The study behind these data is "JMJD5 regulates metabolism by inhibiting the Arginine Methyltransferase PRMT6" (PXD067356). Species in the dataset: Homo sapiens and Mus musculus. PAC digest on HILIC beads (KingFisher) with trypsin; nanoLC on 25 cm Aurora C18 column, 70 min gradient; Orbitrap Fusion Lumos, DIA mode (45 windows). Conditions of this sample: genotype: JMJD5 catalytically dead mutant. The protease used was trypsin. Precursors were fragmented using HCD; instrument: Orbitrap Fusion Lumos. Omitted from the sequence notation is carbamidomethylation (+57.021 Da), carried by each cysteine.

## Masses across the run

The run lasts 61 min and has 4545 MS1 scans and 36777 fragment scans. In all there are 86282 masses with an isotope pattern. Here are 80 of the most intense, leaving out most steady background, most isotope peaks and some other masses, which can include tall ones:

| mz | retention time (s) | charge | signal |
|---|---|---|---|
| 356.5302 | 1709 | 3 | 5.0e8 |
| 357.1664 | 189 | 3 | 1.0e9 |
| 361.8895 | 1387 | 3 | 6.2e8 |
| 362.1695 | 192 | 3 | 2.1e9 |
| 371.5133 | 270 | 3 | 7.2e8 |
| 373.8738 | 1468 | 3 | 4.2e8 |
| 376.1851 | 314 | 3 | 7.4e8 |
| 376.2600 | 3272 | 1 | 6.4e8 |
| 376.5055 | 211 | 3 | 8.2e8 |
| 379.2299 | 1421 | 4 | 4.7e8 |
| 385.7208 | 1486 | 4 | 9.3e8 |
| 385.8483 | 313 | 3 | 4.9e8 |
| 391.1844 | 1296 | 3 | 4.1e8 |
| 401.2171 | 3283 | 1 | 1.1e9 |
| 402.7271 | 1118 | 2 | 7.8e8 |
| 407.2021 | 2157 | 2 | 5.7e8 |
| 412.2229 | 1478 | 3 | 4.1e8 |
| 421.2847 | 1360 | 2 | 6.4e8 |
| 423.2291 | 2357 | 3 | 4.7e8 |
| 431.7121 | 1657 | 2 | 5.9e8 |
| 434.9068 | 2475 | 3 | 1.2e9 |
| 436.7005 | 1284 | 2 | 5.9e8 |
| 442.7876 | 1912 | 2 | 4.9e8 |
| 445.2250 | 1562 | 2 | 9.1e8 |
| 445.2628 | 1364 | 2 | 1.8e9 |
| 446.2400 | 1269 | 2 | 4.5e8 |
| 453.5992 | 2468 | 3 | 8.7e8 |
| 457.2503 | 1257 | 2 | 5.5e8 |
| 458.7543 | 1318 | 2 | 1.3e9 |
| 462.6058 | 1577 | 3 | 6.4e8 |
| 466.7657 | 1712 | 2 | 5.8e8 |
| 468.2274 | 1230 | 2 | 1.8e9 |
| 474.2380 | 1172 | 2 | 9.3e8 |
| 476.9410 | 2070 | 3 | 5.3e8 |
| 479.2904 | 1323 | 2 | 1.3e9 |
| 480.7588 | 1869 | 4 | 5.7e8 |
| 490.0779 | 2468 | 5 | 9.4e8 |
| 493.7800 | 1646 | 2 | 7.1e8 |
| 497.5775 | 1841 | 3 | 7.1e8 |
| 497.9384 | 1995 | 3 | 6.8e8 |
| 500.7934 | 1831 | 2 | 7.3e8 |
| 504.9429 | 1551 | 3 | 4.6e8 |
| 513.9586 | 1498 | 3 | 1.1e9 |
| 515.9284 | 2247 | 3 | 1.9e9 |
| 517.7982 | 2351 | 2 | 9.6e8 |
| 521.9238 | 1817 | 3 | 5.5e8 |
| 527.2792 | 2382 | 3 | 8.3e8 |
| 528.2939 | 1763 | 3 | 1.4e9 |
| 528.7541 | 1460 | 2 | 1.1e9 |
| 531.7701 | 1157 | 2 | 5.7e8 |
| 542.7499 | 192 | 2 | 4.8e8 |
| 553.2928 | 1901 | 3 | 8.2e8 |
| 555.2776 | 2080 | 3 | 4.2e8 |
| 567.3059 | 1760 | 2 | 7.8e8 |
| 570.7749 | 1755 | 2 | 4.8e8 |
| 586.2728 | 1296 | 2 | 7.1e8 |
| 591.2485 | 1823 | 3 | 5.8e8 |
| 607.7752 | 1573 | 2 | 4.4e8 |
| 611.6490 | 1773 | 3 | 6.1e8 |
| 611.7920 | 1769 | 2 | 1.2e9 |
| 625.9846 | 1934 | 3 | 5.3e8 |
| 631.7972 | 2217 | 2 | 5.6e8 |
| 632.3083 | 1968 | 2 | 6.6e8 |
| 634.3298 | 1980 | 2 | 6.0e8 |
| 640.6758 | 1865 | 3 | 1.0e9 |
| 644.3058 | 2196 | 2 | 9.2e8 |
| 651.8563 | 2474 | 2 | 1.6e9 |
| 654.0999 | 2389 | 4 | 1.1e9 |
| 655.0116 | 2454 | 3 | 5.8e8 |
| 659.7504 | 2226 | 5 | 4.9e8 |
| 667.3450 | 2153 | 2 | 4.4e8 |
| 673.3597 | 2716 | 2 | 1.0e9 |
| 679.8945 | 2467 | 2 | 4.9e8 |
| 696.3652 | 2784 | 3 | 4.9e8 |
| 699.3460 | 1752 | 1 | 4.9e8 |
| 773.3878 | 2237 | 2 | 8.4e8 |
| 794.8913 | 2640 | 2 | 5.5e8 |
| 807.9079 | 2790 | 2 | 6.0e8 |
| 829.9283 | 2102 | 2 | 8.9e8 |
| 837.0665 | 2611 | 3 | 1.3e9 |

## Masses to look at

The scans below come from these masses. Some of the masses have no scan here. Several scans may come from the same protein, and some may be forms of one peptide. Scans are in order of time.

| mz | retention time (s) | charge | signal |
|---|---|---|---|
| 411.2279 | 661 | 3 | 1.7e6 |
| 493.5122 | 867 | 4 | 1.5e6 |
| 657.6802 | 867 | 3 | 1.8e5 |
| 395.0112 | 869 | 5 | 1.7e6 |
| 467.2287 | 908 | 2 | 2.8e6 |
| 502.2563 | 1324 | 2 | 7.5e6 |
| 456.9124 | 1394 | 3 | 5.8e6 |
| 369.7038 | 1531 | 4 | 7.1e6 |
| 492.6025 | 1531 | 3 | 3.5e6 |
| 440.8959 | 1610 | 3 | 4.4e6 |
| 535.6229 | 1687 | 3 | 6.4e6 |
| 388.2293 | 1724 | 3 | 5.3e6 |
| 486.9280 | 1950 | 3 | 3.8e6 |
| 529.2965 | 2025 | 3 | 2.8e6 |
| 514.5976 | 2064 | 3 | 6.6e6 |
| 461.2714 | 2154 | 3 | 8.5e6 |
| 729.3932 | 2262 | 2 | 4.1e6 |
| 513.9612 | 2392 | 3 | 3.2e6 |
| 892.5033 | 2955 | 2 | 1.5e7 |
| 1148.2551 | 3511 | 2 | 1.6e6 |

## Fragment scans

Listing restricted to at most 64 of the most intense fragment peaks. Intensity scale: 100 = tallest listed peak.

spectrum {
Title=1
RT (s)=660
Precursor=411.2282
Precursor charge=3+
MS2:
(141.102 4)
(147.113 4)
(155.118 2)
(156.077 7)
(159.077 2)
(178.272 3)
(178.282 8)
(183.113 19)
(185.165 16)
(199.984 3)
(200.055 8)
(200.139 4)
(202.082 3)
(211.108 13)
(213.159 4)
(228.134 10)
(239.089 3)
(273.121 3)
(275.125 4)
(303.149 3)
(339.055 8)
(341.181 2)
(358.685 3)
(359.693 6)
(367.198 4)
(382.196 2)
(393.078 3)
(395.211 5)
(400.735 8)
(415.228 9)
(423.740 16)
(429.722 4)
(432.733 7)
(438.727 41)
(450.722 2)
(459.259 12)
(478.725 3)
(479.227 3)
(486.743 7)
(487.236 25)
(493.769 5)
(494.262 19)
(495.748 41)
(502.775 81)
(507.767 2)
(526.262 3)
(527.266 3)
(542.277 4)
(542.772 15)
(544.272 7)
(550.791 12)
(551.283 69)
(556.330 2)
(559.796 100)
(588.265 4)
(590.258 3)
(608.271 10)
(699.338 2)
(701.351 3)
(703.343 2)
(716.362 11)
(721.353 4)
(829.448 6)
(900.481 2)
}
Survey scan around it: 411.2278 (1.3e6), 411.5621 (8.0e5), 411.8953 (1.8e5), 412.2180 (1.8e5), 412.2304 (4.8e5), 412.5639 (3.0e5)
Ion assignments: y1 +K at 147.113; y5(2+) at 367.198; y6(2+) +L at 423.740; y7(2+) +A at 459.259; y8(2+) +S at 502.775; y9(2+) +N at 559.796; b2 +LN at 228.134; y4-NH3 at 556.330; y5-NH3 at 716.362; y5-NH3(2+) at 358.685; y6-NH3 at 829.448; y6-NH3(2+) at 415.228; y7-NH3 at 900.481; y8-H2O(2+) at 493.769; y8-NH3(2+) at 494.262; y9-H2O(2+) at 550.791; y9-NH3(2+) at 551.283; b2-NH3 at 211.108; a2 at 200.139; int. SA at 159.077; int. NS at 202.082; int. NSA at 273.121
Hits:
#1 LNSALCNRRK, 0.95

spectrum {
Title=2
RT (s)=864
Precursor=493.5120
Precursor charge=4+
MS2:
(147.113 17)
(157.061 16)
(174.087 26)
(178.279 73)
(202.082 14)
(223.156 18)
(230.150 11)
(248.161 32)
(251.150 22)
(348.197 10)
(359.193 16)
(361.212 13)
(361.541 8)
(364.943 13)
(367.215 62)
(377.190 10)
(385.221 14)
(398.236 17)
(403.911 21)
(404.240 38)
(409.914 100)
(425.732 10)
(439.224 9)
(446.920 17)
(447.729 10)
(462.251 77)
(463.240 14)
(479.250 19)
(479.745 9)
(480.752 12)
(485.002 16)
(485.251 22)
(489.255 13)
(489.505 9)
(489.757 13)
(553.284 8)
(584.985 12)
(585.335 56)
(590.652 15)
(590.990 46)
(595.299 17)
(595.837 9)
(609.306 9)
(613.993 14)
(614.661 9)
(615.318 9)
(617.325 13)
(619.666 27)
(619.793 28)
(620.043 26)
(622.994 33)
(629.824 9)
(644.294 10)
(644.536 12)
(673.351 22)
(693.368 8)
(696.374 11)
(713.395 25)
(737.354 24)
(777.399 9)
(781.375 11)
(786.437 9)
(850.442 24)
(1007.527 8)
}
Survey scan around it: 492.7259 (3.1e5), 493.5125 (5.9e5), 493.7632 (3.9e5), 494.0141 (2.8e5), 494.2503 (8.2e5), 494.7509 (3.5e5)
Ion assignments: y1 +K at 147.113; y2 +T at 248.161; y3 +H at 385.221; y5 +SI at 585.335; y6 +Q at 713.395; y7 +H at 850.442; y7(2+) at 425.732; y8(2+) +Q at 489.757; y10(2+) +LV at 595.837; y15(3+) at 590.652; y16(3+) +S at 619.666; b2 +NS at 202.082; b7 at 781.375; b8(2+) +L at 447.729; b11(2+) +VQH at 629.824; y2-H2O at 230.150; y6-NH3 at 696.374; y6-H2O(2+) at 348.197; y8-H2O(2+) at 480.752; b8-NH3(2+) at 439.224; a2 at 174.087; precursor-NH3(4+) at 489.255; precursor-NH3(4+) M+1 at 489.505
Hits:
#1 NSSQRAHLVQHQSIHTK, 0.99

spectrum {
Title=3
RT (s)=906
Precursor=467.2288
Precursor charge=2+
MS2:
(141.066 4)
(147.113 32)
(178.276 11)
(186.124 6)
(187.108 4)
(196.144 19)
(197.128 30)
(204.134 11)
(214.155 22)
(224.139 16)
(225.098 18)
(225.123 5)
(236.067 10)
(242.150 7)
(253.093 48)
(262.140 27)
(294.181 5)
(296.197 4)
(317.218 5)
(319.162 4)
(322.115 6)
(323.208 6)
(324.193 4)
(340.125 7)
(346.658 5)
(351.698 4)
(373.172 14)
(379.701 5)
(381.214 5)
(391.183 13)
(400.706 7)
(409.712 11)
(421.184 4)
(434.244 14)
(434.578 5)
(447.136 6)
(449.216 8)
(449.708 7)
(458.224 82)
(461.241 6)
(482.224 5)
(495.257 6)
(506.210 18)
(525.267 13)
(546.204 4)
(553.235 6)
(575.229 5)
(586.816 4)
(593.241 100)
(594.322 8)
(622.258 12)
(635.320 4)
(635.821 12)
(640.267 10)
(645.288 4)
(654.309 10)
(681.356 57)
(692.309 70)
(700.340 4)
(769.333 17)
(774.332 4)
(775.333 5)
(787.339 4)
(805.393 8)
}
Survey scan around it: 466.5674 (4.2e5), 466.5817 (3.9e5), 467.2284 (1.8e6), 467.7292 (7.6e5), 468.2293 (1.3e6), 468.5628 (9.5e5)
Ion assignments: y1 +K at 147.113; y2 +D at 262.140; y3 +E at 391.183; y4 +D at 506.210; y5 +S at 593.241; y6 +V at 692.309; y6(2+) at 346.658; y7 +L at 805.393; b2 +QL at 242.150; b7 at 787.339; y3-H2O at 373.172; y5-H2O at 575.229; b2-H2O at 224.139; b2-NH3 at 225.123; b3-H2O at 323.208; b3-NH3 at 324.193; b5-H2O at 525.267; b6-H2O at 654.309; b7-H2O at 769.333; a2 at 214.155; precursor-H2O(2+) at 458.224; int. VS at 187.108; int. SDED at 447.136
Hits:
#1 QLVSDEDK, 0.99
Likely interfering peptide: GTEYYDGK, 2+, precursor 466.70. Ions: y2 at 204.134; y3 at 319.162; y4 at 482.224; y5 at 645.288; y6 at 774.332

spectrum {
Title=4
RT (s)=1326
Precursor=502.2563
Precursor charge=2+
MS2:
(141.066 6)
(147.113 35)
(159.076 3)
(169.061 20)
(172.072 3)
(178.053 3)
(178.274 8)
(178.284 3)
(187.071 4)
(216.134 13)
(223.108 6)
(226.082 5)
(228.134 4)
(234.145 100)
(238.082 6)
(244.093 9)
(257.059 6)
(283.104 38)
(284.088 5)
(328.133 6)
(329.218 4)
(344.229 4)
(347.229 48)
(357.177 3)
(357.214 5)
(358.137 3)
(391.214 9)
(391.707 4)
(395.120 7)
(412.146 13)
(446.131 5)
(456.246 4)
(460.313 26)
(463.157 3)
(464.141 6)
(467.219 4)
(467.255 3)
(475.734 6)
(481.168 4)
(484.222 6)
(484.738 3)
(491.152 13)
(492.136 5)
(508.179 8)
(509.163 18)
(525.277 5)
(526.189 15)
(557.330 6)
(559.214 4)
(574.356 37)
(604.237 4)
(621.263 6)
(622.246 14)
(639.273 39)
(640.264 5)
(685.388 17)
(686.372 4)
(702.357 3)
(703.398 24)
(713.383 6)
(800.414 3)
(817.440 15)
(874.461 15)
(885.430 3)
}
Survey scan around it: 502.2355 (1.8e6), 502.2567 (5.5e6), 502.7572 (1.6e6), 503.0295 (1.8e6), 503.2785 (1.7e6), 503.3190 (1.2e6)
Ion assignments: y1 +K at 147.113; y2 +S at 234.145; y3 +L at 347.229; y4 +L at 460.313; y5 +N at 574.356; y6 +E at 703.398; y7 +N at 817.440; y8 +G at 874.461; b2 +EG at 187.071; y2-H2O at 216.134; y3-H2O at 329.218; y5-NH3 at 557.330; y6-H2O at 685.388; y6-NH3 at 686.372; y7-NH3 at 800.414; b2-H2O at 169.061; b3-H2O at 283.104; b3-NH3 at 284.088; b4-H2O at 412.146; b5-H2O at 526.189; b6-H2O at 639.273; b6-NH3 at 640.264; a2 at 159.076; int. GN at 172.072; int. NE-H2O at 226.082; int. NL at 228.134; int. NE at 244.093; int. ENL at 357.177; int. NEN at 358.137
Hits:
#1 EGNENLLSK, 0.99

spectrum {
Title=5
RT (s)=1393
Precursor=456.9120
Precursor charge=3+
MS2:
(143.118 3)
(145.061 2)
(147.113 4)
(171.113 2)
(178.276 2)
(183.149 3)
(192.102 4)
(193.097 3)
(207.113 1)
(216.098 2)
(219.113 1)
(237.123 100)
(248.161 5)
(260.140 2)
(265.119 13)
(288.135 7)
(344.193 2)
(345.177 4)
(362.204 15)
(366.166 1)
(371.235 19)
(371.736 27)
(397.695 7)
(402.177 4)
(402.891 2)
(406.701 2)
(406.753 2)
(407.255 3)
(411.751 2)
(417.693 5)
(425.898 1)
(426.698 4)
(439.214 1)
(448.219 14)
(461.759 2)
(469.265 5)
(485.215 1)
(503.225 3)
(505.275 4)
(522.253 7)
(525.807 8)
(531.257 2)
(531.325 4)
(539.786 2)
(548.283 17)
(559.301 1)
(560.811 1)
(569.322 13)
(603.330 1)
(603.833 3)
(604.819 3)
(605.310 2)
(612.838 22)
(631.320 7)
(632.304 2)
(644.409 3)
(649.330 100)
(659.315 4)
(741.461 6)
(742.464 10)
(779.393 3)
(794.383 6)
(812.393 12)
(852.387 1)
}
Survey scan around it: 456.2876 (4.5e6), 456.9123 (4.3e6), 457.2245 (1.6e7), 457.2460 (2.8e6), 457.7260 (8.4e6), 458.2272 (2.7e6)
Ion assignments: y1 +K at 147.113; y6(2+) at 411.751; y7(2+) +D at 469.265; y8(2+) +L at 525.807; y9(2+) +S at 569.322; y10(2+) +S at 612.838; b2 +GS at 145.061; y9-NH3(2+) at 560.811; y10-H2O(2+) at 603.833
Hits:
#1 GSSSLDRLYSRK, 0.90
Likely interfering peptide: TYTWNTK, 2+, precursor 457.22. Ions: y2 at 248.161; b2 at 265.119; y3 at 362.204; b3 at 366.166; y4 at 548.283; y5 at 649.330; y6 at 812.393

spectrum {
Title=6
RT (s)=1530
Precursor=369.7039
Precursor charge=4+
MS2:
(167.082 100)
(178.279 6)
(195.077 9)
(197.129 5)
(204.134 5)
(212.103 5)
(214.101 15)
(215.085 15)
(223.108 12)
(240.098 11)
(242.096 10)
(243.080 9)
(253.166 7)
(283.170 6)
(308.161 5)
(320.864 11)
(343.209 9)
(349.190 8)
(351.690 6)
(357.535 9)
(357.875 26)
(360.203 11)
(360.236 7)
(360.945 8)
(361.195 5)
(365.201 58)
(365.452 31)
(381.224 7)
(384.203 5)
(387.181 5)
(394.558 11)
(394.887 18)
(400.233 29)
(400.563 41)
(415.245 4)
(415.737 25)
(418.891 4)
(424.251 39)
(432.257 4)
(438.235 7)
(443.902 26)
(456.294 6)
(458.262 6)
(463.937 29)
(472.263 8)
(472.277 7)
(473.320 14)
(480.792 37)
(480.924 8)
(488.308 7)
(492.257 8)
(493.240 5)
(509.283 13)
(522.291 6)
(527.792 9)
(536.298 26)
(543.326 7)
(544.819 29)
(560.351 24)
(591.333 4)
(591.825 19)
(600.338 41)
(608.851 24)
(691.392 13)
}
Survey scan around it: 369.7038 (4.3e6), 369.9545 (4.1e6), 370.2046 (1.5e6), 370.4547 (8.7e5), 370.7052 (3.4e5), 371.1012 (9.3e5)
Ion assignments: y2 +GK at 204.134; y3 +R at 360.236; y4 +L at 473.320; y5 +S at 560.351; y6 +M at 691.392; y7(2+) +R at 424.251; y7(3+) at 283.170; y8(2+) +I at 480.792; y8(3+) at 320.864; y9(2+) +Q at 544.819; y10(2+) +Q at 608.851; b11(3+) at 443.902; y3-NH3 at 343.209; y4-NH3 at 456.294; y5-NH3 at 543.326; y7-H2O(2+) at 415.245; y7-NH3(2+) at 415.737; y8-NH3(2+) at 472.277; y10-NH3(2+) at 600.338; b2-H2O at 242.096; b2-NH3 at 243.080; b6-H2O(2+) at 384.203; b8-H2O(2+) at 493.240; precursor-H2O(4+) at 365.201; precursor-H2O(4+) M+1 at 365.452
Hits:
#1 QMQQIRMSLRGK, 0.99

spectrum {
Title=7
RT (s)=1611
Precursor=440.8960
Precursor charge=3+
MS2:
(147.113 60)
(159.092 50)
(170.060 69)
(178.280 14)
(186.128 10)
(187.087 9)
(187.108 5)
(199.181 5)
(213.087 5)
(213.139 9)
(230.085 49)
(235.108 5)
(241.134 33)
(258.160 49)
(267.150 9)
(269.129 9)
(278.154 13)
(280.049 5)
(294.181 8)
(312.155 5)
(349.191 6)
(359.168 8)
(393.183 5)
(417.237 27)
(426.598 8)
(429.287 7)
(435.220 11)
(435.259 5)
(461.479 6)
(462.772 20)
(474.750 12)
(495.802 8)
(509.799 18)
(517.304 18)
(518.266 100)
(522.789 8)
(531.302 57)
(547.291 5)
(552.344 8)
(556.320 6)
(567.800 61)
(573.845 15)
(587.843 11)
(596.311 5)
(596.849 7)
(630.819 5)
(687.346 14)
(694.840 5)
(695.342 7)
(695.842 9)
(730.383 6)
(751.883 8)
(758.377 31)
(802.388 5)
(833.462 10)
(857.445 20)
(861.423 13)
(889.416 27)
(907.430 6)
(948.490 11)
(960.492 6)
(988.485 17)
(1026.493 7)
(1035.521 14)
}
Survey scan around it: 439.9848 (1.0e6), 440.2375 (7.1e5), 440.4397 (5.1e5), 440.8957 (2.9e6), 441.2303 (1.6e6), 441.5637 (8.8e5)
Ion assignments: y1 +K at 147.113; y2 +M at 278.154; y3 +A at 349.191; y8 at 833.462; y8(2+) at 417.237; y9 +D at 948.490; y9(2+) at 474.750; y10 +S at 1035.521; y10(2+) at 518.266; y11(2+) +V at 567.800; b7 at 802.388; b7-NH3(2+) at 393.183; b10-NH3 at 1026.493; a2 at 258.160; precursor-NH3(3+) at 435.220; int. VS at 187.108; W immonium at 159.092
Hits:
#1 WVSDSARVAAMK, 0.99

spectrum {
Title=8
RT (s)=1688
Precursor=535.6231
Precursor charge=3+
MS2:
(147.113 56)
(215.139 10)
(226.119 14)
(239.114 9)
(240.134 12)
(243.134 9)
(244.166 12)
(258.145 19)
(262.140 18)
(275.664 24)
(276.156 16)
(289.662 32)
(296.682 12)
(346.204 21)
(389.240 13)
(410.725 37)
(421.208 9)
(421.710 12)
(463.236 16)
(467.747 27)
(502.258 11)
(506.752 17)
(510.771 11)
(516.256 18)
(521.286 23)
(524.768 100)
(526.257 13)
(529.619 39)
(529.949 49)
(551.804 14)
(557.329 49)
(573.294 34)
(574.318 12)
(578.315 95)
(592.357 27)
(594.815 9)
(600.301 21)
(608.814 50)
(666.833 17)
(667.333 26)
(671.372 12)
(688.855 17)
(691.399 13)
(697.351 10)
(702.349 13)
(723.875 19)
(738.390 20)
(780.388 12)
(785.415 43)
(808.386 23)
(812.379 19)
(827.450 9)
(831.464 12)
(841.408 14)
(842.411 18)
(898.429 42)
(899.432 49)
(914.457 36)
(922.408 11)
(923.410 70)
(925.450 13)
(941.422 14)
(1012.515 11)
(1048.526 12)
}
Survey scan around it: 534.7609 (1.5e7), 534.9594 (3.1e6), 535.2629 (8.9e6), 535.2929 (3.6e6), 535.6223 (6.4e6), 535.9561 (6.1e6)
Ion assignments: y1 +K at 147.113; y2 +E at 276.156; y3 +L at 389.240; y5 +PA at 557.329; y6 +N at 671.372; y7 +N at 785.415; y8 +E at 914.457; b5 at 578.315; b5(2+) at 289.662; b6 +L at 691.399; b6(2+) at 346.204; b7(2+) +E at 410.725; b8(2+) +N at 467.747; b9 +N at 1048.526; b9(2+) at 524.768; b10(2+) +P at 573.294; b11(2+) +A at 608.814; y2-H2O at 258.145; b9-NH3(2+) at 516.256; b11-NH3(2+) at 600.301; precursor-H2O(3+) at 529.619; precursor-NH3(3+) at 529.949; int. LE-CO at 215.139; int. LE at 243.134
Hits:
#1 (carb)-AIRGHLENNPALEK, 0.70

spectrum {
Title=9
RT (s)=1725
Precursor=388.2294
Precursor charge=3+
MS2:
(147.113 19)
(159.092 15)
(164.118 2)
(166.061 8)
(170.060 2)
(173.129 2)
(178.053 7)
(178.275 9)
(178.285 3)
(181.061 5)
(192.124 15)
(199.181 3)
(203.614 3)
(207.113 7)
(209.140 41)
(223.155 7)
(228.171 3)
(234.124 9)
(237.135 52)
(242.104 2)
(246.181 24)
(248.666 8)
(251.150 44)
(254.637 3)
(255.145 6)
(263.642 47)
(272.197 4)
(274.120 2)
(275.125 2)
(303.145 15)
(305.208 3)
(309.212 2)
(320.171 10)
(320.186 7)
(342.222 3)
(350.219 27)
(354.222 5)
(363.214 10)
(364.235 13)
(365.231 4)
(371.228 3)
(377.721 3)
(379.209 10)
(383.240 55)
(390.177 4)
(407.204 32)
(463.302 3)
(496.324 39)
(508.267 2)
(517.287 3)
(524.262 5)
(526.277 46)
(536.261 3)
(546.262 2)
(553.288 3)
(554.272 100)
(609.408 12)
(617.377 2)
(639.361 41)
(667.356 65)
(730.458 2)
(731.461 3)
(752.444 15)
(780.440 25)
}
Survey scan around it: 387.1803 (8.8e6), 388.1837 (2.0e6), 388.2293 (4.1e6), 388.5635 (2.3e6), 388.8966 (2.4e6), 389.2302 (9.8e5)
Ion assignments: y1 +K at 147.113; y2 +V at 246.181; y3 +H at 383.240; y3(2+) at 192.124; y4 +I at 496.324; y4(2+) at 248.666; y5 +L at 609.408; y5(2+) at 305.208; b2 +YR at 320.171; b3 +S at 407.204; b4 +F at 554.272; b5 +L at 667.356; b6 +I at 780.440; y2-H2O at 228.171; y3-H2O at 365.231; b2-NH3 at 303.145; b3-NH3 at 390.177; b4-H2O at 536.261; a3 at 379.209; a4 at 526.277; a5 at 639.361; a6 at 752.444; int. HV-CO at 209.140; int. IH-CO at 223.155; int. HV at 237.135; int. IH at 251.150; int. IHV at 350.219; int. LIH at 364.235; int. LIHV at 463.302
Hits:
#1 YRSFLIHVK, 0.99

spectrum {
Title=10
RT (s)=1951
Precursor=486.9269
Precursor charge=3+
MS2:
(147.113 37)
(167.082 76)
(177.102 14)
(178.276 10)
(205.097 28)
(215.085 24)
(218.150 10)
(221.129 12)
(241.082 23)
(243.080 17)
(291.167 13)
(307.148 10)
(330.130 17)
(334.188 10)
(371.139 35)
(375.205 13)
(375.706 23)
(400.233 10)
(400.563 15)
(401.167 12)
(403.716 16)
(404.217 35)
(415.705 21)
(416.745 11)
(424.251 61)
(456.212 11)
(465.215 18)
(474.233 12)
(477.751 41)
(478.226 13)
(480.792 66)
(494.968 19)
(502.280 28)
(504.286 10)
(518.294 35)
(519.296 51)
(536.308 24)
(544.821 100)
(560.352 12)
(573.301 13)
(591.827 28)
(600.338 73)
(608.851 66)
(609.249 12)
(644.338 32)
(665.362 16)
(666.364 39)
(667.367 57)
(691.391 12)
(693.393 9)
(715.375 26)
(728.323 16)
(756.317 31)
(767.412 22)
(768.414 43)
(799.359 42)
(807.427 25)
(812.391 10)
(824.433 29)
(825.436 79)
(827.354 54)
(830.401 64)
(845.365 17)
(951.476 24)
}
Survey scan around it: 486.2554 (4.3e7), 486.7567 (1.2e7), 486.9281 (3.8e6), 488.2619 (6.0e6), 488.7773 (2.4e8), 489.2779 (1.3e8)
Relative to scan 6, this peptide measures about 17.03 Da lighter. The peaks in common include scan 6's y5, y6, y7(2+), y8(2+), y9(2+) and y10(2+).
Ion assignments: y1 +K at 147.113; y5 at 560.352; y6 +M at 691.391; y7(2+) +R at 424.251; y8(2+) +I at 480.792; y9(2+) +Q at 544.821; y10(2+) +Q at 608.851; b2 +(pyro)-QM at 243.080; b3 +Q at 371.139; y9-NH3(2+) at 536.308; y10-NH3(2+) at 600.338; y11-H2O(2+) at 665.362; a2 at 215.085
Hits:
#1 (pyro)-QMQQIRMSLRGK, 0.99

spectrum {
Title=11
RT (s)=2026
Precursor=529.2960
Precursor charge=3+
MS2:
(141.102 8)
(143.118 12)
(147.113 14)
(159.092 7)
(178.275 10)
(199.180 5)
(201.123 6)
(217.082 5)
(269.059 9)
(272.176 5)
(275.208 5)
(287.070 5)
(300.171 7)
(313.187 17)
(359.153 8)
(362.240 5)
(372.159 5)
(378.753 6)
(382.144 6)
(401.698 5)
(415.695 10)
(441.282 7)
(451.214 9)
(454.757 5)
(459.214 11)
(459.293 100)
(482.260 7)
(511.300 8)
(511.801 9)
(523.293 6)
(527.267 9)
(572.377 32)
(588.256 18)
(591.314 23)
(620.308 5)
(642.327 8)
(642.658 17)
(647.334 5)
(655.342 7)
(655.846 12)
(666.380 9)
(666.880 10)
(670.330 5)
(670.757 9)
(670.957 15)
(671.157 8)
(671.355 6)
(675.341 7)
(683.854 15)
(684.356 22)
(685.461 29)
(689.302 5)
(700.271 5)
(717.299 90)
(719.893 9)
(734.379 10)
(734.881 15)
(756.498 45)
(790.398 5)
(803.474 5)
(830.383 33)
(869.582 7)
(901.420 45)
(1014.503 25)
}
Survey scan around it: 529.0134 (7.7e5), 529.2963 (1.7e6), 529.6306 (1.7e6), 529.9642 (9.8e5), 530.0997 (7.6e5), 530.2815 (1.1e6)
Ion assignments: y1 +K at 147.113; y2 +K at 275.208; y3 +S at 362.240; y4 +P at 459.293; y5 +I at 572.377; y6 +I at 685.461; y7 +A at 756.498; y7(2+) at 378.753; y8 +I at 869.582; b3 +(carb)-RVC at 459.214; b4 +E at 588.256; b5 +E at 717.299; b5(2+) at 359.153; b6 +I at 830.383; b6(2+) at 415.695; b7 +A at 901.420; b7(2+) at 451.214; b8 +I at 1014.503; y4-H2O at 441.282; b5-NH3 at 700.271; b11-H2O(2+) at 647.334; a5 at 689.302; precursor-H2O(3+) at 523.293; int. PSK at 313.187
Hits:
#1 (carb)-RVCEEIAIIPSKK, 0.85

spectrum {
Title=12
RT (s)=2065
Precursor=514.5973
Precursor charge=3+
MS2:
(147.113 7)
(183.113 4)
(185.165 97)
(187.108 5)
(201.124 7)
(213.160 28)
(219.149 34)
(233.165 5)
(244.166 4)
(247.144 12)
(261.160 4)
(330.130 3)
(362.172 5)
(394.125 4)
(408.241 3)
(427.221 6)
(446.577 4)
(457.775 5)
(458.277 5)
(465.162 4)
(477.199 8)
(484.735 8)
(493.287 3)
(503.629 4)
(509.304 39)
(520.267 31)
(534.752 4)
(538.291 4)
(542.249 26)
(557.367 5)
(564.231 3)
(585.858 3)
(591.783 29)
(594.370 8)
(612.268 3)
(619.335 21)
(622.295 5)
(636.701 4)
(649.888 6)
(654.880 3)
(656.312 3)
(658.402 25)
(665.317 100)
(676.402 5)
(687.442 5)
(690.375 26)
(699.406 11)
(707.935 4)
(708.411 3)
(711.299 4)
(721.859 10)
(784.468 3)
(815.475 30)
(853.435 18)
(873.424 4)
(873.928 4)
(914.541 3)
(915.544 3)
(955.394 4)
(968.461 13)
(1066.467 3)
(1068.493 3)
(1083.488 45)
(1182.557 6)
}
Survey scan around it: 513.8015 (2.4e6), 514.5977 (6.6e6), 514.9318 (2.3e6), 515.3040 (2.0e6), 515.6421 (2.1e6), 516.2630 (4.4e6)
Ion assignments: y1 +K at 147.113; y4 +GCR at 520.267; y5 +V at 619.335; y6 +A at 690.375; y7 +Y at 853.435; y7(2+) at 427.221; y8 +D at 968.461; y8(2+) at 484.735; y9 +D at 1083.488; y9(2+) at 542.249; y10 +V at 1182.557; y10(2+) at 591.783; y11(2+) +F at 665.317; y12(2+) +I at 721.859; b2 +VI at 213.160; y9-NH3 at 1066.467; y11-H2O(2+) at 656.312; a2 at 185.165; int. FV-CO at 219.149; int. IF-CO at 233.165; int. FV at 247.144; int. IF at 261.160; int. VDD at 330.130; int. FVD at 362.172; int. DDY at 394.125; int. DDYA at 465.162; int. FVDD at 477.199
Hits:
#1 VIFVDDYAVGCRK, 0.99

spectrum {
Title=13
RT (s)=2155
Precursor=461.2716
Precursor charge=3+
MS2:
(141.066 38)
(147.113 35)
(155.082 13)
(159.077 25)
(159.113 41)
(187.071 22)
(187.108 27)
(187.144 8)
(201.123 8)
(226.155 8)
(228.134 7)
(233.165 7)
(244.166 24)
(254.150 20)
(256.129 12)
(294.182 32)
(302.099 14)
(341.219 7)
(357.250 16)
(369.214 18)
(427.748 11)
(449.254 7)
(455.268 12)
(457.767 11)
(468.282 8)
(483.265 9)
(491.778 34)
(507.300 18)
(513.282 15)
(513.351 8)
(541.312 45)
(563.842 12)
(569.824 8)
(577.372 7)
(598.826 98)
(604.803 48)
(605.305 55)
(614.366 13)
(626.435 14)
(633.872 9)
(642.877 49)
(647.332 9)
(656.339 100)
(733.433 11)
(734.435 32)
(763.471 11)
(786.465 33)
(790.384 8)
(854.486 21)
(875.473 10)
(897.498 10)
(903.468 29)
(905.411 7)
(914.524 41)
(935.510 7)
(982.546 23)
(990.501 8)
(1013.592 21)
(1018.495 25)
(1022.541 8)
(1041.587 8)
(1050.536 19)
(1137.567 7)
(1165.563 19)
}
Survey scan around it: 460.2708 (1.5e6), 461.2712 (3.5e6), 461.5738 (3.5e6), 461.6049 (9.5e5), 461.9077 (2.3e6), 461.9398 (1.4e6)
Ion assignments: y1 +K at 147.113; y2 +P at 244.166; y3 +L at 357.250; y4 +R at 513.351; y5 +L at 626.435; y6 +C at 786.465; y7 +Q at 914.524; y7(2+) at 457.767; y8 +V at 1013.592; y8(2+) at 507.300; y9(2+) +L at 563.842; y10(2+) +T at 614.366; y11(2+) +G at 642.877; b2 +PG at 155.082; b3 +T at 256.129; b4 +L at 369.214; b5 +V at 468.282; b9(2+) at 513.282; b10(2+) +L at 569.824; y2-H2O at 226.155; y7-NH3 at 897.498; y7-NH3(2+) at 449.254; y11-H2O(2+) at 633.872; a3 at 228.134; a4 at 341.219; precursor-H2O(3+) at 455.268
Hits:
#1 PGTLVQCLRLPK, 0.99

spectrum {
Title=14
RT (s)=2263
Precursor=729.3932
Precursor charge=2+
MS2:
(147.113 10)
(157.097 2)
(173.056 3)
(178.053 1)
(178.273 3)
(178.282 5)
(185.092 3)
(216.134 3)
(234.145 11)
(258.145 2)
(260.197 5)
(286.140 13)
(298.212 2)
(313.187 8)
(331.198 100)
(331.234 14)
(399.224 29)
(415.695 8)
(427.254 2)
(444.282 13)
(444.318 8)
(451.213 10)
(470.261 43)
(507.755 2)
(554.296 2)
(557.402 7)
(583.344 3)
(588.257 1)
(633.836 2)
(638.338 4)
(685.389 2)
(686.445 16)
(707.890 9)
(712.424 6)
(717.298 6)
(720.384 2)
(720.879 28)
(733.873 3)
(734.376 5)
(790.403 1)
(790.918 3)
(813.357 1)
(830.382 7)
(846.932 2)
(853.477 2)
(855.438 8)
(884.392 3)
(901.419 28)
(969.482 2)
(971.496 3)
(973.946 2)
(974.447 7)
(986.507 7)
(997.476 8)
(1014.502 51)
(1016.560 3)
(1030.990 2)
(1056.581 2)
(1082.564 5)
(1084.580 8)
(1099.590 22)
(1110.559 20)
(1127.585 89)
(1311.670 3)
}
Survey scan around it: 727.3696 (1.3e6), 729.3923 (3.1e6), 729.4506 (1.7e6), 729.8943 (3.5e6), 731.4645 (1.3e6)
Ion assignments: y1 +K at 147.113; y2 +S at 234.145; y3 +P at 331.198; y4 +I at 444.282; b4 at 588.257; b5 +E at 717.298; b6 +I at 830.382; b6(2+) at 415.695; b7 +A at 901.419; b7(2+) at 451.213; b8 +I at 1014.502; b8(2+) at 507.755; b9 +I at 1127.585; b11 +PS at 1311.670; y2-H2O at 216.134; y3-H2O at 313.187; y4-NH3 at 427.254; b6-NH3 at 813.357; b7-NH3 at 884.392; b8-NH3 at 997.476; b9-NH3 at 1110.559; a8 at 986.507; a9 at 1099.590; precursor-H2O(2+) at 720.384; precursor-NH3(2+) at 720.879; int. PS-CO at 157.097; int. PS at 185.092; int. IAI at 298.212
Hits:
#1 (carb)-RVCEEIAIIPSK, 0.35

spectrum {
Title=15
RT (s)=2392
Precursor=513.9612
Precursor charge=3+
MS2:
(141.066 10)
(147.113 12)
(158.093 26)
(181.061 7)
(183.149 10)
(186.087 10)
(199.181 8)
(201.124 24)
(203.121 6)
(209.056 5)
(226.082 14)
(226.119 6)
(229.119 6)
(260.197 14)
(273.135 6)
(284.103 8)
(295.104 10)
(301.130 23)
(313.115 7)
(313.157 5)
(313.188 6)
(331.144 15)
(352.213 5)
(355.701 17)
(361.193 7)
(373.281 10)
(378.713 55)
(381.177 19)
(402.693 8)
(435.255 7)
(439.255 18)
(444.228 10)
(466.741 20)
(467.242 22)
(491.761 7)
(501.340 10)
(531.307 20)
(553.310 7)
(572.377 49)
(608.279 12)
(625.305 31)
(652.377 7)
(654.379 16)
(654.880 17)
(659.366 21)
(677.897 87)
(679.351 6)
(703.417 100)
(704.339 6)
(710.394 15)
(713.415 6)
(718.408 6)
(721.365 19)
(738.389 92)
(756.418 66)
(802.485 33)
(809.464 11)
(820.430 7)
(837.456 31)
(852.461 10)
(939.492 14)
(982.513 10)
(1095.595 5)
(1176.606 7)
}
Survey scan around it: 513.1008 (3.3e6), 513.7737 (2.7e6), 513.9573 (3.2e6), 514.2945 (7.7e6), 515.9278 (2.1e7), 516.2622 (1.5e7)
Ion assignments: y1 +K at 147.113; y2 +L at 260.197; y3 +I at 373.281; y4 +Q at 501.340; y5 +A at 572.377; y6 +M at 703.417; y6(2+) at 352.213; y7 +V at 802.485; y12(2+) at 677.897; y13(2+) +A at 713.415; b2 +NA at 186.087; b6 at 625.305; b6(2+) at 313.157; b7 +L at 738.389; b8 +V at 837.456; b6-NH3 at 608.279; b7-NH3 at 721.365; b8-NH3 at 820.430; a2 at 158.093; a7 at 710.394; a8 at 809.464; int. AQI at 313.188; int. MAQ at 331.144; int. MAQI at 444.228; int. PRDAL at 553.310; int. PRDALV at 652.377
Hits:
#1 NAPRDALVMAQILK, 0.99

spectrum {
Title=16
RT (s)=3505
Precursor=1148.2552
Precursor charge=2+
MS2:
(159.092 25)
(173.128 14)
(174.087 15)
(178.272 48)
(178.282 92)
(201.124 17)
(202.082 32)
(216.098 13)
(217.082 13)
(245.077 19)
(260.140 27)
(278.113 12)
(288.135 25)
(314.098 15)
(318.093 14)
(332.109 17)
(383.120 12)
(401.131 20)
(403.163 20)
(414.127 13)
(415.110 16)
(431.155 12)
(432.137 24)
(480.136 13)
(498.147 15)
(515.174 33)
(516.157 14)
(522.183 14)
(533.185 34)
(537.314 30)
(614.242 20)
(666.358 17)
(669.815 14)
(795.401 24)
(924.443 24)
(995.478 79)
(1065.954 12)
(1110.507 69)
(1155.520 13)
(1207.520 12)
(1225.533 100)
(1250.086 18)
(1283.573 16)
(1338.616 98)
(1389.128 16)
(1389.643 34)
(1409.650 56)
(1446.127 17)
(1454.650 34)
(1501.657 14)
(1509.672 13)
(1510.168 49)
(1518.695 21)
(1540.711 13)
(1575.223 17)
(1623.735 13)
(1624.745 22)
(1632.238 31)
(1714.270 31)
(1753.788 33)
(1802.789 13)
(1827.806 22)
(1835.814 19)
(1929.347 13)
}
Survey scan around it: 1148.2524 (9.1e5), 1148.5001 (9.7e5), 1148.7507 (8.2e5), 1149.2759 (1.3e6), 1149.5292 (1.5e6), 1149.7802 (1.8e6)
Ion assignments: nothing assigned
Hits: no reliable match
A peptide near this m/z would explain some peaks: NSDDTVTWDEYNIQMYDRVIDFDENTALDDAEEESFRK, 4+, precursor 1148.00. Ions: b2 at 202.082; b4 at 432.137; b5 at 533.185; y4 at 537.314; y5 at 666.358; y6 at 795.401; y7 at 924.443; y8 at 995.478; y9 at 1110.507; y10 at 1225.533; y11 at 1338.616; y12 at 1409.650; y14 at 1624.745; y15 at 1753.788

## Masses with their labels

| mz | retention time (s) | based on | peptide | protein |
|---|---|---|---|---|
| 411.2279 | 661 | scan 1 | LNSALCNRRK | BIRC6 |
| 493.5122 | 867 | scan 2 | NSSQRAHLVQHQSIHTK | ZNF655 |
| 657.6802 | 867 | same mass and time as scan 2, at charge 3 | NSSQRAHLVQHQSIHTK | ZNF655 |
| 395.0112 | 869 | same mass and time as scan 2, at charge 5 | NSSQRAHLVQHQSIHTK | ZNF655 |
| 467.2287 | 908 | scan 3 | QLVSDEDK | MRPL3 |
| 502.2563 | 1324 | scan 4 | EGNENLLSK | BIRC6 |
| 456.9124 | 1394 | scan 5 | GSSSLDRLYSRK | BIRC6 |
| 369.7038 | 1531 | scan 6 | QMQQIRMSLRGK | RPLP0 (or a close relative) |
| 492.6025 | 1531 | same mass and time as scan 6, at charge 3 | QMQQIRMSLRGK | RPLP0 (or a close relative) |
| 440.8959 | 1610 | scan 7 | WVSDSARVAAMK | BIRC6 |
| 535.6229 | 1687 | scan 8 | (carb)-AIRGHLENNPALEK (uncertain) | RPLP0 (or a close relative), if the peptide is right |
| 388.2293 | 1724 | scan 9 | YRSFLIHVK | BIRC6 |
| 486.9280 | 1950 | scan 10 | (pyro)-QMQQIRMSLRGK | RPLP0 (or a close relative) |
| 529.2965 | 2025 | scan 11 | (carb)-RVCEEIAIIPSKK | RPS17 |
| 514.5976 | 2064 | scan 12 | VIFVDDYAVGCRK | BIRC6 |
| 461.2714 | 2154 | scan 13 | PGTLVQCLRLPK | BIRC6 |
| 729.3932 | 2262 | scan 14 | (carb)-RVCEEIAIIPSK (only a guess) | RPS17, if the peptide is right |
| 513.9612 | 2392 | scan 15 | NAPRDALVMAQILK | TAF9B |
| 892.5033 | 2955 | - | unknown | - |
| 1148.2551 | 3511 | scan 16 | unknown | - |

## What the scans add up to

- Scans 1, 4, 5, 7, 9, 12 and 13: 7 peptides of Dual E2 ubiquitin-conjugating enzyme/E3 ubiquitin-protein ligase BIRC6 (BIRC6, Q9NR09). These scans cover residues 126-138, 713-724, 772-781, 1217-1225, 1372-1380, 2219-2230 and 3456-3467 of its 4857 residues.